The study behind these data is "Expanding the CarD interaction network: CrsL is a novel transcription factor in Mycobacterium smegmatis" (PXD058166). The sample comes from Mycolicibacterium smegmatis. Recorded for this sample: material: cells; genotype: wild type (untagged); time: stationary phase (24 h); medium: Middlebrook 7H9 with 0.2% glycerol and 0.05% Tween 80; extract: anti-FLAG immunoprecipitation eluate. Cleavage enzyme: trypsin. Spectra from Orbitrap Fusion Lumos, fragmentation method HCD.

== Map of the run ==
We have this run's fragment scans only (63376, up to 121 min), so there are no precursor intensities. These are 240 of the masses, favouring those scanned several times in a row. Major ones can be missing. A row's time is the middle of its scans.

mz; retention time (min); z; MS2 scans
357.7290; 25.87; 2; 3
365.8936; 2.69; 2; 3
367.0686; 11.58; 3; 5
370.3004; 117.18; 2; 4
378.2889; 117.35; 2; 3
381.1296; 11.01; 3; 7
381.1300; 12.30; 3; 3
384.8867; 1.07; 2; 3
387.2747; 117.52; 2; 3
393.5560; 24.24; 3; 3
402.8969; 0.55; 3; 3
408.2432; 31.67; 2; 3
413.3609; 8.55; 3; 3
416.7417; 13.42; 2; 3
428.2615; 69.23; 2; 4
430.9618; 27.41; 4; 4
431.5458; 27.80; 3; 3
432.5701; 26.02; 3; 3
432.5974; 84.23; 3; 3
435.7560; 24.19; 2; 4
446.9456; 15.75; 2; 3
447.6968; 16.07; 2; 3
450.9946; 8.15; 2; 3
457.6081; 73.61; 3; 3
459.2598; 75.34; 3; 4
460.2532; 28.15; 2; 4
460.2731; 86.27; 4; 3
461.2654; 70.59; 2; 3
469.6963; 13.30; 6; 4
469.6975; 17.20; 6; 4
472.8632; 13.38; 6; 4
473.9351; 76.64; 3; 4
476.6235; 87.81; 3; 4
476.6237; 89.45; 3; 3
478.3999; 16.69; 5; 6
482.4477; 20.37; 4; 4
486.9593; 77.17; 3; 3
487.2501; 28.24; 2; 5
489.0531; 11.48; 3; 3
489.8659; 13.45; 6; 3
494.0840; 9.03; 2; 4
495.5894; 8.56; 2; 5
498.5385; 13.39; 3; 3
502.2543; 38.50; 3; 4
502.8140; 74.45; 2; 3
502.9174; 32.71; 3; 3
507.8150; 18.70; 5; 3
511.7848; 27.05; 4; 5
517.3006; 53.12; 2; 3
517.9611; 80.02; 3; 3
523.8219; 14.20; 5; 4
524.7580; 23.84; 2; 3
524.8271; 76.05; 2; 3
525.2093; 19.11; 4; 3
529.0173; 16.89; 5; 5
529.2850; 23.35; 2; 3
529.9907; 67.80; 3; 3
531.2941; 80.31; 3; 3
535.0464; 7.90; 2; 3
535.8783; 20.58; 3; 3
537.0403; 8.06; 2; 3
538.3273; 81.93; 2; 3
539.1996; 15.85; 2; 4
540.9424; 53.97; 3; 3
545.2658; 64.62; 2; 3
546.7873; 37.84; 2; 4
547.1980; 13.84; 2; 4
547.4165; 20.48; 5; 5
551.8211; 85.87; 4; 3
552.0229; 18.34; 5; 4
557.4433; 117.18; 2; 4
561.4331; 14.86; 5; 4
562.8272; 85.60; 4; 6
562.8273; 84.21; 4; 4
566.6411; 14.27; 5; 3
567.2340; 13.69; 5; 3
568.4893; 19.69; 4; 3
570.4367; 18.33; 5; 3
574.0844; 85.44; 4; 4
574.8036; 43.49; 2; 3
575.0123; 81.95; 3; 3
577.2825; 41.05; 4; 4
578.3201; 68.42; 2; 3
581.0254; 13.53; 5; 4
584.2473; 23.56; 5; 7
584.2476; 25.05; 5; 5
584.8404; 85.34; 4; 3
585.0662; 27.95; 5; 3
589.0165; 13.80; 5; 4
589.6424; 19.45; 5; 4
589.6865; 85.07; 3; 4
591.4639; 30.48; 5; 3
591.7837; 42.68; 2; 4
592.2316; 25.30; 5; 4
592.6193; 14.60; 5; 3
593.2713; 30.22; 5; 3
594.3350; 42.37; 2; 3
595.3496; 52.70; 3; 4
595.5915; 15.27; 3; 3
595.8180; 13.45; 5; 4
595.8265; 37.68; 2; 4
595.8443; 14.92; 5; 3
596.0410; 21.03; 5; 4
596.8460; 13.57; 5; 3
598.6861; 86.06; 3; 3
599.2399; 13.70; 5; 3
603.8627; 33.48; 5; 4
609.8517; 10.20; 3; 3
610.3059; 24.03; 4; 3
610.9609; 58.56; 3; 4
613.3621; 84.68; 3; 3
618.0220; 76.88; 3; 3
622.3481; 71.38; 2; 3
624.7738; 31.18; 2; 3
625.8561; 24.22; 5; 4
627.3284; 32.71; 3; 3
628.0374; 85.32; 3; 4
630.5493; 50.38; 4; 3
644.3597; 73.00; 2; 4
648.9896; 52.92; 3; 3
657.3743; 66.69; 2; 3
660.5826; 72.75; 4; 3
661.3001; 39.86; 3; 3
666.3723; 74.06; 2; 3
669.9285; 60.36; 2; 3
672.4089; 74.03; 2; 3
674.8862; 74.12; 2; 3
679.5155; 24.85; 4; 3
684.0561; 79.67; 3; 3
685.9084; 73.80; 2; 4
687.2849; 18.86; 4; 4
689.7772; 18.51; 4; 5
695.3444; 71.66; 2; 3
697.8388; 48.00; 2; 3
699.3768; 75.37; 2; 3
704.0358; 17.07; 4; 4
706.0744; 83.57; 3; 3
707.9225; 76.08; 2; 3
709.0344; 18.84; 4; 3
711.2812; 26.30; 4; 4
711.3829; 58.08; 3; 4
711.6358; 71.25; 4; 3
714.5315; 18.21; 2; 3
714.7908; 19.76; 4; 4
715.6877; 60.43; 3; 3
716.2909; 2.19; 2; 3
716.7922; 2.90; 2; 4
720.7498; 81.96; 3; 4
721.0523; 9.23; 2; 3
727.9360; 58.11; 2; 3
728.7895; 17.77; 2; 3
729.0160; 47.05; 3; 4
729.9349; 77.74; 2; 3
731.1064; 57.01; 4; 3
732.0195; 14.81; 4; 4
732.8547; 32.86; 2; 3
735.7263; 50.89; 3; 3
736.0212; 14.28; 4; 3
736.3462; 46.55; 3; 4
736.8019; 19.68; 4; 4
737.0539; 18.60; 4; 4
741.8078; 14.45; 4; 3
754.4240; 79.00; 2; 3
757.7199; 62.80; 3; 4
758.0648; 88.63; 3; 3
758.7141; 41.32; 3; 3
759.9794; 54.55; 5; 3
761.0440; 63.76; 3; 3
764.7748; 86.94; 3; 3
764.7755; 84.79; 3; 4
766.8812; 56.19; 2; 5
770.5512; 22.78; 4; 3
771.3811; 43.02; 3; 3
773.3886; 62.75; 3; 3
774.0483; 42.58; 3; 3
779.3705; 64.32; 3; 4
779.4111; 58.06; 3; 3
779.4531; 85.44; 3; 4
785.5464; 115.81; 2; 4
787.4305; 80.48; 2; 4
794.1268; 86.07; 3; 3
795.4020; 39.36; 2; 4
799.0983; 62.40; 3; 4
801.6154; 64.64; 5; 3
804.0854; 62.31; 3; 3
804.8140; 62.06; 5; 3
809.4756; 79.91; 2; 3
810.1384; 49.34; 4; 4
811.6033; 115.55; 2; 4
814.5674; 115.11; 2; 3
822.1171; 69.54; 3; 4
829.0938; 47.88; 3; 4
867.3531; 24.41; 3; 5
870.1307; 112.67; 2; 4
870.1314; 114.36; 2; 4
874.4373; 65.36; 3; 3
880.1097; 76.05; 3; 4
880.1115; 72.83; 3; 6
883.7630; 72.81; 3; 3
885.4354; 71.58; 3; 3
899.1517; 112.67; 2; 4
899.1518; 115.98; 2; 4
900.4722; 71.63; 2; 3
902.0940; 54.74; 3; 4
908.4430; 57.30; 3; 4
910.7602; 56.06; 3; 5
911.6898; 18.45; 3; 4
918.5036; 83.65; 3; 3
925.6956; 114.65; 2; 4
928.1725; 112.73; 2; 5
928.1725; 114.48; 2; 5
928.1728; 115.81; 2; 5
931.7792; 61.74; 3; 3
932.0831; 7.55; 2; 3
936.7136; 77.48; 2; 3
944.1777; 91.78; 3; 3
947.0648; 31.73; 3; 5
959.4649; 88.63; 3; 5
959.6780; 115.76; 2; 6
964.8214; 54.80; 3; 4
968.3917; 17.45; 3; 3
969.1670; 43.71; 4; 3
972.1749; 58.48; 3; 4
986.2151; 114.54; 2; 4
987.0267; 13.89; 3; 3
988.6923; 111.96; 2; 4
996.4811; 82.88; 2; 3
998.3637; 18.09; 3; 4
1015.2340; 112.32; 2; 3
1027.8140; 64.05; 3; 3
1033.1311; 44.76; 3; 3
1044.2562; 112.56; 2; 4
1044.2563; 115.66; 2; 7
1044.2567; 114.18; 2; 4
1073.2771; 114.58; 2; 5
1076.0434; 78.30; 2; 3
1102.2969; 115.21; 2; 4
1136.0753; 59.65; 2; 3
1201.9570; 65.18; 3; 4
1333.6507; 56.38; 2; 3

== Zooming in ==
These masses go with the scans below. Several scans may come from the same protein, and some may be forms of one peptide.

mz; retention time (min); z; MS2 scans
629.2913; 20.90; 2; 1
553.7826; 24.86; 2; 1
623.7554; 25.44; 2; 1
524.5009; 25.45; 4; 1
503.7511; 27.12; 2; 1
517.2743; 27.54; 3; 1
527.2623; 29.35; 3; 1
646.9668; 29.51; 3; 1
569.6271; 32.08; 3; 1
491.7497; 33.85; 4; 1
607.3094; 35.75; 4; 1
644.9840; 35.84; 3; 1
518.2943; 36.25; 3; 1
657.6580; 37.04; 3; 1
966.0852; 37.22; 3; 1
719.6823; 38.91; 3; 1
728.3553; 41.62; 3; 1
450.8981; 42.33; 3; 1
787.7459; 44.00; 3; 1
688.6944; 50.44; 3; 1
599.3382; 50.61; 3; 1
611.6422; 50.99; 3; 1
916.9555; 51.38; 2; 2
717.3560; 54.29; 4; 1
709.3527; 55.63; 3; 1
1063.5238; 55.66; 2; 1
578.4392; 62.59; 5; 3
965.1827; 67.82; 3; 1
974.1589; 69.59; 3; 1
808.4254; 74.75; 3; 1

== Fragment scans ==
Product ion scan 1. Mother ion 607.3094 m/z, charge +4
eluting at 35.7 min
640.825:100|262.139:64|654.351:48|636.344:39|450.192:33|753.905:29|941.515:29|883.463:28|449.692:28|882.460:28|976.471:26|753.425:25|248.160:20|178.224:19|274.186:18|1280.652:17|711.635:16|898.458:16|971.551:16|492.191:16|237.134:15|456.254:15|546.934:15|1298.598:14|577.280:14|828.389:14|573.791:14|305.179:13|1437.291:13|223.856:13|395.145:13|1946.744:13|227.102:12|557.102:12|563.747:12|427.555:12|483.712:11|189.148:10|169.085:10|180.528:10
Hits:
* LRADPTVEYTPEGVAHLEAETK (prob. 0.90)
From: Tripeptidyl-peptidase B Serine peptidase MEROPS family S33 (MSMEI_4195, I7G4U3)
What each peak is:
* 640.825 = y12^2+
* 654.351 = b6
* 636.344 = b6-H2O
* 883.463 = b8 iso1
* 882.460 = b8
* 753.425 = b7
* 248.160 = y2
* 1280.652 = y12
* 898.458 = y8
* 456.254 = b4
* 577.280 = y5
* 828.389 = y15-H2O^2+
* 573.791 = b10^2+
* 227.102 = int(PE)
* 427.555 = y12^3+

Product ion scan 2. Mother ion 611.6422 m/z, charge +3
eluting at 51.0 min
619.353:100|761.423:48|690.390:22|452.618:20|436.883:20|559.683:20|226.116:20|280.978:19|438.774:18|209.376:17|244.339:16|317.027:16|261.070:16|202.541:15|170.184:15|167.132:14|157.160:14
Hits:
* [Acetyl]-TAGTNSAPTASAAAPFLSR (prob. 0.60)
* something unlisted (prob. 0.40)
From: Integral membrane transporter (MSMEG_1023, A0QR84), if the peptide is right
What each peak is:
* 619.353 = y5
* 761.423 = y7
* 690.390 = y6

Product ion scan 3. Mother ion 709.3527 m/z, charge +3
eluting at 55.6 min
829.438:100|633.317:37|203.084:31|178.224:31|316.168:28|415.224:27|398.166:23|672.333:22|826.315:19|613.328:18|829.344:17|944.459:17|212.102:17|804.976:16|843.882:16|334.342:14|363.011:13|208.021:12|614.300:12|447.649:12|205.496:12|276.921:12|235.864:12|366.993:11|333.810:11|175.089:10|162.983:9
Hits:
* AMILDGAIDPNADPVEESIR (prob. 0.90)
From: Tripeptidyl-peptidase B Serine peptidase MEROPS family S33 (MSMEI_4195, I7G4U3)
What each peak is:
* 829.438 = y7
* 633.317 = y5
* 203.084 = b2
* 316.168 = b3
* 415.224 = y7^2+
* 398.166 = int(DPNA)
* 672.333 = b7
* 944.459 = y8
* 212.102 = int(PN)
* 175.089 = a2

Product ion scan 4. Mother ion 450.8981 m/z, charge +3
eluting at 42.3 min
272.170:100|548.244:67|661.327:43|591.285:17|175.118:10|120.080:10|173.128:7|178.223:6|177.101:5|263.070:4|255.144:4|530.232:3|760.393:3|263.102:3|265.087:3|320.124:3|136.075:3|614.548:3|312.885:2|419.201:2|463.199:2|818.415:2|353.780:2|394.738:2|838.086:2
Hits:
* ERFDIVGFDPR (prob. 0.99)
From: Tripeptidyl-peptidase B Serine peptidase MEROPS family S33 (MSMEI_4195, I7G4U3)
What each peak is:
* 272.170 = y2
* 548.244 = b4
* 661.327 = b5
* 591.285 = y5
* 175.118 = y1
* 120.080 = immonium F
* 255.144 = y2-NH3
* 530.232 = b4-H2O
* 760.393 = b6
* 263.102 = int(FD)
* 320.124 = int(GFD)
* 419.201 = int(RFD)

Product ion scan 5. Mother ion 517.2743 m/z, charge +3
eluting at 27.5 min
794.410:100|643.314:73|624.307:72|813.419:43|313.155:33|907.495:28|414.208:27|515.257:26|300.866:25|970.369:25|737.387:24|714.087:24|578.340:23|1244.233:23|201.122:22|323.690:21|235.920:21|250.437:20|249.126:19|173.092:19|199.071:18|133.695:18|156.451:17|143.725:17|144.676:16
Hits:
* RAGETQLGLSNTFR (prob. 0.90)
From: Secreted protein (MSMEG_6218, A0R5J9)
What each peak is:
* 794.410 = y7
* 643.314 = b6
* 624.307 = y5
* 813.419 = b8
* 313.155 = b6-H2O^2+
* 907.495 = y8
* 414.208 = b4
* 515.257 = b5
* 737.387 = y6
* 201.122 = int(LS)
* 249.126 = b5-H2O^2+

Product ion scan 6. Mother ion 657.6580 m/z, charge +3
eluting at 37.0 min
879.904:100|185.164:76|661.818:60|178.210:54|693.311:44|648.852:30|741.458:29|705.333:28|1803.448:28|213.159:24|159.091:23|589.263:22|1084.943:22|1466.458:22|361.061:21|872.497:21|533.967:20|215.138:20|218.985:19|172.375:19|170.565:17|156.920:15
Hits:
* VIWYSPQKFEGTSTGDR (prob. 0.90)
From: Secreted protein (MSMEG_6218, A0R5J9)
What each peak is:
* 879.904 = y15^2+
* 185.164 = a2
* 661.818 = y12^2+
* 693.311 = y7
* 705.333 = y13^2+
* 213.159 = b2
* 159.091 = immonium W

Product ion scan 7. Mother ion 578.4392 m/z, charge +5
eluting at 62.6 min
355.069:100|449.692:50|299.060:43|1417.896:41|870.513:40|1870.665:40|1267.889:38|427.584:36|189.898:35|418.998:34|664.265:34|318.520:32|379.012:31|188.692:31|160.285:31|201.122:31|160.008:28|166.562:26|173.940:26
Hits: not identified

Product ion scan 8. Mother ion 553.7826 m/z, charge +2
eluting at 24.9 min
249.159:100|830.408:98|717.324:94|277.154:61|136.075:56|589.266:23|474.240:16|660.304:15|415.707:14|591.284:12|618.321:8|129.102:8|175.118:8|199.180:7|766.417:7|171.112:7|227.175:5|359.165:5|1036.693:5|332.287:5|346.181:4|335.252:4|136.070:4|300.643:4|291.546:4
Hits:
* YLLGADQNGR (prob. 0.99)
From: Binding-protein-dependent transport systems inner membrane component (MSMEI_0626, I7FWQ8)
What each peak is:
* 249.159 = a2
* 830.408 = y8
* 717.324 = y7
* 277.154 = b2
* 136.075 = immonium Y
* 589.266 = y5
* 474.240 = y4
* 660.304 = y6
* 415.707 = y8^2+
* 175.118 = y1
* 199.180 = int(LL-CO)
* 171.112 = int(LG)
* 227.175 = int(LL)
* 359.165 = y7^2+
* 346.181 = y3

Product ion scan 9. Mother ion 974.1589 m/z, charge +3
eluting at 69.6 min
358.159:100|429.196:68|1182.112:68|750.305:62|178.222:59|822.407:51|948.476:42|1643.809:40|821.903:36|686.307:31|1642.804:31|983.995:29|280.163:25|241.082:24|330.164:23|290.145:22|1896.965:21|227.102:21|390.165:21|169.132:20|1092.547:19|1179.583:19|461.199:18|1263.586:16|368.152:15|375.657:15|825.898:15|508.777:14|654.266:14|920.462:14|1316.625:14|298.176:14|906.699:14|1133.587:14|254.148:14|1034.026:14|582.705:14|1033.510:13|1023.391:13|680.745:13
Hits:
* [Acetyl]-TDVAEPVTVAGPVPATGHSPWYLAWTR (prob. 0.90)
From: Binding-protein-dependent transport systems inner membrane component (MSMEI_0626, I7FWQ8)
What each peak is:
* 358.159 = b3
* 429.196 = b4
* 1182.112 = y22^2+
* 822.407 = y14^2+ iso1
* 948.476 = y17^2+
* 1643.809 = y14 iso1
* 821.903 = y14^2+
* 1642.804 = y14
* 983.995 = y18^2+
* 280.163 = int(PVT-H2O)
* 241.082 = b2-H2O
* 330.164 = a3
* 227.102 = int(EP)
* 1179.583 = b12
* 298.176 = int(PVT)
* 1133.587 = y21^2+
* 254.148 = int(GPV)

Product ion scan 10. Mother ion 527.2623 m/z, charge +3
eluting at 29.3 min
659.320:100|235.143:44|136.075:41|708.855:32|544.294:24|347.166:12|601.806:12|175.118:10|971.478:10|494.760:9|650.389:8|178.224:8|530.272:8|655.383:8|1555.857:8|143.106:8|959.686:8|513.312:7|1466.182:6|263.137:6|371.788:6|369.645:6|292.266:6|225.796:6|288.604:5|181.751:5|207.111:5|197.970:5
Hits:
* YVDDVTGVRIDGDR (prob. 0.99)
From: Lumazine-binding protein (MSMEG_0767, A0QQI5)
What each peak is:
* 659.320 = y12^2+
* 235.143 = a2
* 136.075 = immonium Y
* 708.855 = y13^2+
* 544.294 = y10^2+
* 347.166 = y3
* 601.806 = y11^2+
* 175.118 = y1
* 971.478 = y9-NH3
* 494.760 = y9^2+
* 263.137 = b2

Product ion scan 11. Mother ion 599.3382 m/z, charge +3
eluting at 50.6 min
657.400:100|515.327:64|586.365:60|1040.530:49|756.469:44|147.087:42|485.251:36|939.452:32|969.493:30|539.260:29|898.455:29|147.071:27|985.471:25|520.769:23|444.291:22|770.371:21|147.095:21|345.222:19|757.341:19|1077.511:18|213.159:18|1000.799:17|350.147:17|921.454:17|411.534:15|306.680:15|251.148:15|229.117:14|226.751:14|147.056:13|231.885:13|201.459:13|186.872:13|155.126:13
Hits:
* LGLTAQADQAAVAAAVAVR (prob. 0.90)
From: Secreted protein (MSMEG_6218, A0R5J9)
What each peak is:
* 657.400 = y7
* 515.327 = y5
* 586.365 = y6
* 1040.530 = b11
* 756.469 = y8
* 969.493 = b10
* 898.455 = b9
* 444.291 = y4
* 345.222 = y3

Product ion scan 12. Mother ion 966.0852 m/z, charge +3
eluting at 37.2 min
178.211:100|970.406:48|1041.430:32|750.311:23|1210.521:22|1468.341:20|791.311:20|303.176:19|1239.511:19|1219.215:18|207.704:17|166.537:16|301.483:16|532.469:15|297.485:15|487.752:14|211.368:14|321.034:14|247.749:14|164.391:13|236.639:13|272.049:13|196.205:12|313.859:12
Hits:
* AAVGQNDAMQREDYSAFAGYTC[Carbamidomethyl]ADQR isolated at M+1 (prob. 0.55)
* something unlisted (prob. 0.45)
From: Lumazine-binding protein (MSMEG_0767, A0QQI5), if the peptide is right
What each peak is:
* 1041.430 = y9
* 750.311 = y6
* 303.176 = y2
* 1239.511 = b23^2+

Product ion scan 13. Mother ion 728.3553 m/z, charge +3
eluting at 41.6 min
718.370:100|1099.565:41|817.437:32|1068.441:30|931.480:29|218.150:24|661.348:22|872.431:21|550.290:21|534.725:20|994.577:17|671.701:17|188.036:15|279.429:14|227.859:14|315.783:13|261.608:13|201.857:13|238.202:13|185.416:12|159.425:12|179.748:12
Hits:
* C[Carbamidomethyl]VDKMGTEFLANVGTENVAK (prob. 0.90)
From: Tripeptidyl-peptidase B Serine peptidase MEROPS family S33 (MSMEI_4195, I7G4U3)
What each peak is:
* 718.370 = y7
* 817.437 = y8
* 1068.441 = b9
* 931.480 = y9
* 218.150 = y2
* 661.348 = y6
* 534.725 = b9^2+

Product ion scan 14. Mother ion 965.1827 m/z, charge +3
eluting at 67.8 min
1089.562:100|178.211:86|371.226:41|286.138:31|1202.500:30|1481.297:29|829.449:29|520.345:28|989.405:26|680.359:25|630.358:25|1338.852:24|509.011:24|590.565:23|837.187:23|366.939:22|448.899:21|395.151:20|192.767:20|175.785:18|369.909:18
Hits:
* VEGLPPILVVSTTNDPATPYQAGVDLAR (prob. 0.60)
* something unlisted (prob. 0.40)
From: Tripeptidyl-peptidase B Serine peptidase MEROPS family S33 (MSMEI_4195, I7G4U3), if the peptide is right
What each peak is:
* 1089.562 = y10
* 286.138 = b3
* 829.449 = y8
* 630.358 = y6

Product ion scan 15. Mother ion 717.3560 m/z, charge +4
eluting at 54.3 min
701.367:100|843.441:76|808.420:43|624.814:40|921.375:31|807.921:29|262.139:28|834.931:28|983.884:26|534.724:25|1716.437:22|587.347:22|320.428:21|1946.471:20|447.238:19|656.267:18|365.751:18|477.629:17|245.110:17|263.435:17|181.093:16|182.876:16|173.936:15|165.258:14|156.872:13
Hits:
* C[Carbamidomethyl]VDKMGTEFLANVGTENVAKDLDAIR (prob. 0.60)
* something unlisted (prob. 0.40)
From: Tripeptidyl-peptidase B Serine peptidase MEROPS family S33 (MSMEI_4195, I7G4U3), if the peptide is right
What each peak is:
* 701.367 = y13^2+
* 843.441 = y16^2+
* 808.420 = y15^2+ iso1
* 921.375 = b8
* 807.921 = y15^2+
* 834.931 = y16-NH3^2+
* 534.724 = b9^2+
* 587.347 = y5

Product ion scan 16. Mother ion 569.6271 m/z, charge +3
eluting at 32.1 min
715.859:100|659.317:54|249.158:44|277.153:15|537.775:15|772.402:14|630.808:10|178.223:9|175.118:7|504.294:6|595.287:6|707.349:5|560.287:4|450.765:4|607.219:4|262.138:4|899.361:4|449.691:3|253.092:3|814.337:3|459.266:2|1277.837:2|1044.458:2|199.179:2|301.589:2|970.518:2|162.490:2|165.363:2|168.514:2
Compared with scan 8, this peptide measures about 600.31 Da heavier. Shared peaks include that scan's b2 and y1. Shifted by that mass, divided by the ion's charge: scan 8's y7^2+ to 659.317 (y12^2+ here), y8^2+ to 715.859 (y13^2+ here).
Hits:
* YLLGADQNGRDVMVR (prob. 0.99)
From: Binding-protein-dependent transport systems inner membrane component (MSMEI_0626, I7FWQ8)
What each peak is:
* 715.859 = y13^2+
* 659.317 = y12^2+
* 249.158 = a2
* 277.153 = b2
* 537.775 = y9^2+
* 772.402 = y14^2+
* 630.808 = y11^2+
* 175.118 = y1
* 504.294 = y4
* 595.287 = y10^2+
* 707.349 = y13-NH3^2+

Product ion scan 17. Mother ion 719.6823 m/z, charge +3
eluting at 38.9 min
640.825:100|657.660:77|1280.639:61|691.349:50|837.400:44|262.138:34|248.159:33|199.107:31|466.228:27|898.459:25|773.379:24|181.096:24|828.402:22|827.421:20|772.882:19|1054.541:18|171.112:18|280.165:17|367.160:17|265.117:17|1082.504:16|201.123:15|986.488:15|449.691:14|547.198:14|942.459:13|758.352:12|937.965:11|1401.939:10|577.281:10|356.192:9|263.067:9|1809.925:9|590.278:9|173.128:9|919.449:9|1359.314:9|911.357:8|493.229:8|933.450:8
Against scan 1, the neutral mass is about 269.18 Da lighter. Recurring here: scan 1's y2, y5, y8, y12 and y12^2+.
Hits:
* ADPTVEYTPEGVAHLEAETK (prob. 0.90)
From: Tripeptidyl-peptidase B Serine peptidase MEROPS family S33 (MSMEI_4195, I7G4U3)
What each peak is:
* 640.825 = y12^2+
* 657.660 = y18^3+
* 1280.639 = y12
* 691.349 = y13^2+
* 837.400 = y15^2+
* 248.159 = y2
* 199.107 = int(PT)
* 466.228 = b5-H2O
* 898.459 = y8
* 773.379 = y14^2+ iso1
* 181.096 = int(PT-H2O)
* 828.402 = y15-H2O^2+
* 827.421 = y7
* 772.882 = y14^2+
* 1054.541 = y10
* 171.112 = int(VA)
* 367.160 = b4-H2O
* 265.117 = int(YT)
* 201.123 = int(TV)
* 577.281 = y5
* 590.278 = int(PTVEY)
* 173.128 = int(TV-CO)
* 493.229 = int(TVEY)

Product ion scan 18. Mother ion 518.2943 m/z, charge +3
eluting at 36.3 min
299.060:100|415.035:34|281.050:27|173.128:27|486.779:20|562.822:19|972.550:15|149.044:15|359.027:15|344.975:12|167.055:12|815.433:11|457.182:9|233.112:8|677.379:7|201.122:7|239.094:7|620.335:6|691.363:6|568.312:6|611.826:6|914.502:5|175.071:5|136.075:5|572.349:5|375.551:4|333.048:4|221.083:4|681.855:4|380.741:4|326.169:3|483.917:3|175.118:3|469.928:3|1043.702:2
Hits:
* SIIDPLVENPAKTR (prob. 0.99)
From: Tripeptidyl-peptidase B Serine peptidase MEROPS family S33 (MSMEI_4195, I7G4U3)
What each peak is:
* 173.128 = a2
* 562.822 = y10^2+
* 815.433 = y7
* 201.122 = b2
* 620.335 = y11^2+
* 611.826 = y11-NH3^2+
* 914.502 = y8
* 572.349 = y5
* 326.169 = int(IDP)
* 175.118 = y1

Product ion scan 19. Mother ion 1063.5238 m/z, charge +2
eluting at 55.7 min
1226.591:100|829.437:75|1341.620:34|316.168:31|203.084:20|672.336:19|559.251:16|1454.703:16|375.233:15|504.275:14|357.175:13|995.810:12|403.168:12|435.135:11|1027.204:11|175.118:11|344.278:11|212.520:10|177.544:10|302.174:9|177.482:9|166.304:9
Same neutral mass as scan 3, at another charge and at about the same time. Recurring here: that scan's b2, b3, b7 and y7.
Hits:
* AMILDGAIDPNADPVEESIR (prob. 0.90)
From: Tripeptidyl-peptidase B Serine peptidase MEROPS family S33 (MSMEI_4195, I7G4U3)
What each peak is:
* 1226.591 = y11
* 829.437 = y7
* 1341.620 = y12
* 316.168 = b3
* 203.084 = b2
* 672.336 = b7
* 1454.703 = y13
* 375.233 = y3
* 504.275 = y4
* 357.175 = int(LDGA)
* 175.118 = y1

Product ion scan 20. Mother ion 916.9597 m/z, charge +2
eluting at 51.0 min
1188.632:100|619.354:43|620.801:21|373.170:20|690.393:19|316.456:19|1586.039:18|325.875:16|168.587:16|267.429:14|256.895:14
Hits:
* [Acetyl]-TAGTNSAPTASAAAPFLSR (prob. 0.60)
* something unlisted (prob. 0.40)
From: Integral membrane transporter (MSMEG_1023, A0QR84), if the peptide is right
What each peak is:
* 1188.632 = y12
* 619.354 = y5
* 373.170 = b4
* 690.393 = y6

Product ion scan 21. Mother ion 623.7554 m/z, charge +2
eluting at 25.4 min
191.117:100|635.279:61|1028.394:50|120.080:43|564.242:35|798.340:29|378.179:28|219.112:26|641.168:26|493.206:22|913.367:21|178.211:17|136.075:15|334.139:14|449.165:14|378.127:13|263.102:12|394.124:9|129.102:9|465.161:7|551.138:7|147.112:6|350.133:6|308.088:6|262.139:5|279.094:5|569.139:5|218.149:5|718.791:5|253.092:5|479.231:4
Hits:
* AFDDYAADC[Carbamidomethyl]AK (prob. 0.99)
From: Tripeptidyl-peptidase B Serine peptidase MEROPS family S33 (MSMEI_4195, I7G4U3)
What each peak is:
* 191.117 = a2
* 635.279 = y6
* 1028.394 = y9
* 120.080 = immonium F
* 564.242 = y5
* 798.340 = y7
* 378.179 = y3
* 219.112 = b2
* 493.206 = y4
* 913.367 = y8
* 136.075 = immonium Y
* 334.139 = b3
* 449.165 = b4
* 378.127 = int(FDD)
* 263.102 = int(FD)
* 394.124 = int(DDY)
* 129.102 = y1-H2O
* 465.161 = int(DDYA)
* 147.112 = y1
* 350.133 = int(DYA)
* 279.094 = int(DY)
* 218.149 = y2

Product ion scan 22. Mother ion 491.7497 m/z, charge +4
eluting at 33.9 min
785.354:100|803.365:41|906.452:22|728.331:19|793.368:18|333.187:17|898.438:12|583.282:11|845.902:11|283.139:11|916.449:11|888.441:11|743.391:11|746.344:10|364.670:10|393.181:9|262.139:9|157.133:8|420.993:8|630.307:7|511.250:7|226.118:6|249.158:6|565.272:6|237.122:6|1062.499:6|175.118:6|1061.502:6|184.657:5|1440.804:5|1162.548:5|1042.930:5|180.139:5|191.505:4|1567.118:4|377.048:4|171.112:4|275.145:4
Hits:
* AALGDDKLTYLGYSYGTR (prob. 0.90)
From: Tripeptidyl-peptidase B Serine peptidase MEROPS family S33 (MSMEI_4195, I7G4U3)
What each peak is:
* 785.354 = y7-H2O
* 803.365 = y7
* 728.331 = y6-H2O
* 333.187 = y3
* 898.438 = y8-H2O
* 583.282 = y5
* 845.902 = y15-H2O^2+
* 283.139 = y5-H2O^2+
* 916.449 = y8
* 746.344 = y6
* 364.670 = y6-H2O^2+
* 393.181 = y7-H2O^2+
* 565.272 = y5-H2O
* 1062.499 = y9-H2O iso1
* 175.118 = y1
* 1061.502 = y9-H2O
* 1162.548 = y10-H2O
* 171.112 = int(LG)

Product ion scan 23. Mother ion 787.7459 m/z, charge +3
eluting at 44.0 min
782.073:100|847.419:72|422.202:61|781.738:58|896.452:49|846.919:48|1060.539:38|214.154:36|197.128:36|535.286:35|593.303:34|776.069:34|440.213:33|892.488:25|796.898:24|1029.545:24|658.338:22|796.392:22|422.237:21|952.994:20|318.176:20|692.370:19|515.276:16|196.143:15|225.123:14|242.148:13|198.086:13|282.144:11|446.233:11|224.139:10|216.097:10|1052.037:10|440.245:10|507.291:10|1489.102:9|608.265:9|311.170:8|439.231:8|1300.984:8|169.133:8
Hits:
* QLGGTLVTFEGTQHTVVFQGNK (prob. 0.99)
From: Tripeptidyl-peptidase B Serine peptidase MEROPS family S33 (MSMEI_4195, I7G4U3)
What each peak is:
* 782.073 = prec-NH3^3+
* 847.419 = y15^2+ iso1
* 781.738 = prec-H2O^3+
* 896.452 = y16^2+
* 846.919 = y15^2+
* 1060.539 = y20^2+
* 214.154 = a2
* 593.303 = y5
* 440.213 = b5-NH3
* 892.488 = y8
* 796.898 = y14^2+ iso1
* 1029.545 = y9
* 658.338 = y12^2+
* 796.392 = y14^2+
* 952.994 = y17^2+
* 318.176 = y3
* 692.370 = y6
* 515.276 = y9^2+
* 225.123 = b2-NH3
* 242.148 = b2
* 198.086 = int(GGT-H2O)
* 282.144 = b3-NH3
* 446.233 = y4
* 224.139 = b2-H2O
* 216.097 = int(GGT)
* 439.231 = b5-H2O

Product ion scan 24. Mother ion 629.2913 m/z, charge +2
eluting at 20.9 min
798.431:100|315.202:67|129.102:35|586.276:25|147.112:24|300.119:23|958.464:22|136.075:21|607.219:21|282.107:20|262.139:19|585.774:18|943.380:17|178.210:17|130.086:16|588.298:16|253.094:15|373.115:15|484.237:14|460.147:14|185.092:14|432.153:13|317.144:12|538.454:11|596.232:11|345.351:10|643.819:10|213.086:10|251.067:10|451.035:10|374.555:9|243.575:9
Hits:
* SPDC[Carbamidomethyl]PLGTDPAK (prob. 0.99)
From: Tripeptidyl-peptidase B Serine peptidase MEROPS family S33 (MSMEI_4195, I7G4U3)
What each peak is:
* 798.431 = y8
* 315.202 = y3
* 129.102 = y1-H2O
* 586.276 = y11^2+ iso1
* 147.112 = y1
* 300.119 = b3
* 958.464 = y9
* 282.107 = b3-H2O
* 585.774 = y11^2+
* 943.380 = b9
* 130.086 = y1-NH3
* 588.298 = y6
* 373.115 = int(PDC[Carbamidomethyl])
* 484.237 = int(PLGTD)
* 460.147 = b4
* 185.092 = b2
* 432.153 = a4
* 213.086 = int(PD)

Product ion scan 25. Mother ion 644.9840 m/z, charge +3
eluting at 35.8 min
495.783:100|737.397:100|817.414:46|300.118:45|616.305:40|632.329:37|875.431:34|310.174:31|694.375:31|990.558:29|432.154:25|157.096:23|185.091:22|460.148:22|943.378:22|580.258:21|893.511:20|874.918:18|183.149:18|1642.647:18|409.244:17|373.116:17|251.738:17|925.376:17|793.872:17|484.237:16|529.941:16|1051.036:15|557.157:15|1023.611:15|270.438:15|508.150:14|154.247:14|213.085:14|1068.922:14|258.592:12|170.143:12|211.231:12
Against scan 24, the neutral mass is about 675.36 Da heavier. Shared peaks include that scan's b2, b3, b4 and b9. Shifted by that mass: scan 24's y3 to 990.558 (y9 here).
Hits:
* SPDC[Carbamidomethyl]PLGTDPAKAVDVYK (prob. 0.99)
From: Tripeptidyl-peptidase B Serine peptidase MEROPS family S33 (MSMEI_4195, I7G4U3)
What each peak is:
* 495.783 = y9^2+
* 737.397 = y14^2+
* 817.414 = y15^2+
* 300.118 = b3
* 632.329 = y12^2+
* 310.174 = y2
* 694.375 = y6
* 990.558 = y9
* 432.154 = a4
* 157.096 = a2
* 185.091 = b2
* 460.148 = b4
* 943.378 = b9
* 893.511 = y8
* 874.918 = y16^2+
* 409.244 = y3
* 373.116 = int(PDC[Carbamidomethyl])
* 925.376 = b9-H2O
* 484.237 = int(PLGTD)
* 213.085 = int(PD)

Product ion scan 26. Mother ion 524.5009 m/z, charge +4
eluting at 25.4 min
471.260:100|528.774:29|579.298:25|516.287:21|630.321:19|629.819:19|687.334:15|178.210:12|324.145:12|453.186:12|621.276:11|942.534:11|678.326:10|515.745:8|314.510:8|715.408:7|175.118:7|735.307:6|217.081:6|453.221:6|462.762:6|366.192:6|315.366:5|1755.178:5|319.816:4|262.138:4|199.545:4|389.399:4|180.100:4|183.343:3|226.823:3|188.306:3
Hits:
* WHEPATDTTDPIAEEARR (prob. 0.99)
From: Integral membrane transporter (MSMEG_1023, A0QR84)
What each peak is:
* 471.260 = y8^2+
* 528.774 = y9^2+
* 579.298 = y10^2+
* 630.321 = y11^2+ iso1
* 629.819 = y11^2+
* 687.334 = y12^2+
* 324.145 = b2
* 453.186 = b3
* 621.276 = b5
* 678.326 = y12-H2O^2+
* 314.510 = y8^3+
* 175.118 = y1
* 217.081 = int(TD)
* 366.192 = y6^2+

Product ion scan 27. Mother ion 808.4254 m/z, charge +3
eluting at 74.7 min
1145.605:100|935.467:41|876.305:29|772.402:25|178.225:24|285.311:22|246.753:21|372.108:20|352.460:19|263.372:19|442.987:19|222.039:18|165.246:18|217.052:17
Hits:
* GLSYSDATVGTILPLYSPNLWR (prob. 0.60)
* something unlisted (prob. 0.40)
From: Tripeptidyl-peptidase B Serine peptidase MEROPS family S33 (MSMEI_4195, I7G4U3), if the peptide is right
What each peak is:
* 1145.605 = y9
* 935.467 = y7
* 772.402 = y6

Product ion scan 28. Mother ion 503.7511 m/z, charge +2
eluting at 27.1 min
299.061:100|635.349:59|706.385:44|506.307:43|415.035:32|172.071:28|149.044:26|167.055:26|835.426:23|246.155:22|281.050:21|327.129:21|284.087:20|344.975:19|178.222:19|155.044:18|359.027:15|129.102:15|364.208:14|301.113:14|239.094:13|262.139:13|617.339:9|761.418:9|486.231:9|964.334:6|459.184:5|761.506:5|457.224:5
Hits:
* GNEAEFLAR (prob. 0.99)
From: Lumazine-binding protein (MSMEG_0767, A0QQI5)
What each peak is:
* 635.349 = y5
* 706.385 = y6
* 506.307 = y4
* 172.071 = b2
* 835.426 = y7
* 246.155 = y2
* 284.087 = b3-NH3
* 155.044 = b2-NH3
* 301.113 = b3
* 617.339 = y5-H2O

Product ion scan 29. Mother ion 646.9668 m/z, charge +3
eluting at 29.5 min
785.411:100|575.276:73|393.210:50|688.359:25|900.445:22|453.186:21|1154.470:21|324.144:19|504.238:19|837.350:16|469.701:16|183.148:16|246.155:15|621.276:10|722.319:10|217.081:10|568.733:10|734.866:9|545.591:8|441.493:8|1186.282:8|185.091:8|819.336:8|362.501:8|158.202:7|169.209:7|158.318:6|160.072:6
Against scan 26, this peptide measures about 156.10 Da lighter. Recurring here: scan 26's b2, b3 and b5. Shifted by that mass, divided by the ion's charge: that scan's y8^2+ to 393.210 (y7^2+ here).
Hits:
* WHEPATDTTDPIAEEAR (prob. 0.98)
From: Integral membrane transporter (MSMEG_1023, A0QR84)
What each peak is:
* 785.411 = y7
* 575.276 = y5
* 393.210 = y7^2+
* 688.359 = y6
* 900.445 = y8
* 453.186 = b3
* 1154.470 = b10
* 324.144 = b2
* 504.238 = y4
* 837.350 = b7
* 469.701 = b8^2+
* 246.155 = y2
* 621.276 = b5
* 722.319 = b6
* 217.081 = int(TD)
* 568.733 = b10-H2O^2+
* 819.336 = b7-H2O

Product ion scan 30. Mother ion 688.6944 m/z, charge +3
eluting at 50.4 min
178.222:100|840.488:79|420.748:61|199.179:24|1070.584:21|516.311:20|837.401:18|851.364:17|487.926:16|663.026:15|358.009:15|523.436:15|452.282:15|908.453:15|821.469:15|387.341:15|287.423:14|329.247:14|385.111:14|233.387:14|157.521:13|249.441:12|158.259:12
Hits:
* LIFENDYVTEPQVAAQVK (prob. 0.60)
* something unlisted (prob. 0.40)
From: HTH-type transcriptional activator FasR (fasR, A0QTR3), if the peptide is right
What each peak is:
* 840.488 = y8
* 420.748 = y8^2+
* 199.179 = a2
* 1070.584 = y10
* 516.311 = y5
* 837.401 = y15-NH3^2+

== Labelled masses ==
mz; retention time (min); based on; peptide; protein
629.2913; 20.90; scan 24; SPDC[Carbamidomethyl]PLGTDPAK; Tripeptidyl-peptidase B Serine peptidase MEROPS family S33 (I7G4U3)
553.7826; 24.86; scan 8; YLLGADQNGR; Binding-protein-dependent transport systems inner membrane component (I7FWQ8)
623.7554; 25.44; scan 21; AFDDYAADC[Carbamidomethyl]AK; Tripeptidyl-peptidase B Serine peptidase MEROPS family S33 (I7G4U3)
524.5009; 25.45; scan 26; WHEPATDTTDPIAEEARR; Integral membrane transporter (A0QR84)
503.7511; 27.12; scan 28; GNEAEFLAR; Lumazine-binding protein (A0QQI5)
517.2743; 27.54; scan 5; RAGETQLGLSNTFR; Secreted protein (A0R5J9)
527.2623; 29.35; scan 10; YVDDVTGVRIDGDR; Lumazine-binding protein (A0QQI5)
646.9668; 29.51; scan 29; WHEPATDTTDPIAEEAR; Integral membrane transporter (A0QR84)
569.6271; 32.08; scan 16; YLLGADQNGRDVMVR; Binding-protein-dependent transport systems inner membrane component (I7FWQ8)
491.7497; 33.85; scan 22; AALGDDKLTYLGYSYGTR; Tripeptidyl-peptidase B Serine peptidase MEROPS family S33 (I7G4U3)
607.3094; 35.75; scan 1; LRADPTVEYTPEGVAHLEAETK; Tripeptidyl-peptidase B Serine peptidase MEROPS family S33 (I7G4U3)
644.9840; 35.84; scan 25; SPDC[Carbamidomethyl]PLGTDPAKAVDVYK; Tripeptidyl-peptidase B Serine peptidase MEROPS family S33 (I7G4U3)
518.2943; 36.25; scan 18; SIIDPLVENPAKTR; Tripeptidyl-peptidase B Serine peptidase MEROPS family S33 (I7G4U3)
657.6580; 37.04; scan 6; VIWYSPQKFEGTSTGDR; Secreted protein (A0R5J9)
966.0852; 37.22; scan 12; AAVGQNDAMQREDYSAFAGYTC[Carbamidomethyl]ADQR isolated at M+1 (uncertain); Lumazine-binding protein (A0QQI5), if the peptide is right
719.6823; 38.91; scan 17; ADPTVEYTPEGVAHLEAETK; Tripeptidyl-peptidase B Serine peptidase MEROPS family S33 (I7G4U3)
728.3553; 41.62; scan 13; C[Carbamidomethyl]VDKMGTEFLANVGTENVAK; Tripeptidyl-peptidase B Serine peptidase MEROPS family S33 (I7G4U3)
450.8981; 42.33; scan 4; ERFDIVGFDPR; Tripeptidyl-peptidase B Serine peptidase MEROPS family S33 (I7G4U3)
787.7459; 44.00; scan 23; QLGGTLVTFEGTQHTVVFQGNK; Tripeptidyl-peptidase B Serine peptidase MEROPS family S33 (I7G4U3)
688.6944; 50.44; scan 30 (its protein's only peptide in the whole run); LIFENDYVTEPQVAAQVK (uncertain); fasR, if the peptide is right (rests on one peptide)
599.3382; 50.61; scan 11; LGLTAQADQAAVAAAVAVR; Secreted protein (A0R5J9)
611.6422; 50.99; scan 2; [Acetyl]-TAGTNSAPTASAAAPFLSR (uncertain); Integral membrane transporter (A0QR84), if the peptide is right
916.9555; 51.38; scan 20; [Acetyl]-TAGTNSAPTASAAAPFLSR (uncertain); Integral membrane transporter (A0QR84), if the peptide is right
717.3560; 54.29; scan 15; C[Carbamidomethyl]VDKMGTEFLANVGTENVAKDLDAIR (uncertain); Tripeptidyl-peptidase B Serine peptidase MEROPS family S33 (I7G4U3), if the peptide is right
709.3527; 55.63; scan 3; AMILDGAIDPNADPVEESIR; Tripeptidyl-peptidase B Serine peptidase MEROPS family S33 (I7G4U3)
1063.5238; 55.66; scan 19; AMILDGAIDPNADPVEESIR; Tripeptidyl-peptidase B Serine peptidase MEROPS family S33 (I7G4U3)
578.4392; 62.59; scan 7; unknown; -
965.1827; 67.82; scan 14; VEGLPPILVVSTTNDPATPYQAGVDLAR (uncertain); Tripeptidyl-peptidase B Serine peptidase MEROPS family S33 (I7G4U3), if the peptide is right
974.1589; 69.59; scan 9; [Acetyl]-TDVAEPVTVAGPVPATGHSPWYLAWTR; Binding-protein-dependent transport systems inner membrane component (I7FWQ8)
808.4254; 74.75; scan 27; GLSYSDATVGTILPLYSPNLWR (uncertain); Tripeptidyl-peptidase B Serine peptidase MEROPS family S33 (I7G4U3), if the peptide is right

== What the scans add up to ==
- Scans 1, 3, 4, 13, 17, 18, 19, 21, 22, 23, 24 and 25: 11 peptides of Tripeptidyl-peptidase B Serine peptidase MEROPS family S33 (MSMEI_4195, I7G4U3). These scans cover residues 129-139, 159-180, 186-205, 212-229, 244-263, 271-313 and 467-488 of its 510 residues. Scans 14, 15 and 27 may belong here too.
- Scans 5, 6 and 11: 3 peptides of Secreted protein (MSMEG_6218, A0R5J9). These scans cover residues 146-159, 217-233 and 315-333 of its 373 residues.
- Scans 8, 9 and 16: 3 peptides of Binding-protein-dependent transport systems inner membrane component (MSMEI_0626, I7FWQ8). These scans cover residues 2-28 and 98-112 of its 336 residues.
- Scans 10 and 28: 2 peptides of Lumazine-binding protein (MSMEG_0767, A0QQI5). These scans cover residues 87-95 and 107-120 of its 161 residues. Scan 12 may belong here too.
- Scans 26 and 29: 2 peptides of Integral membrane transporter (MSMEG_1023, A0QR84). These scans cover residues 452-469 of its 469 residues. Scans 2 and 20 may belong here too.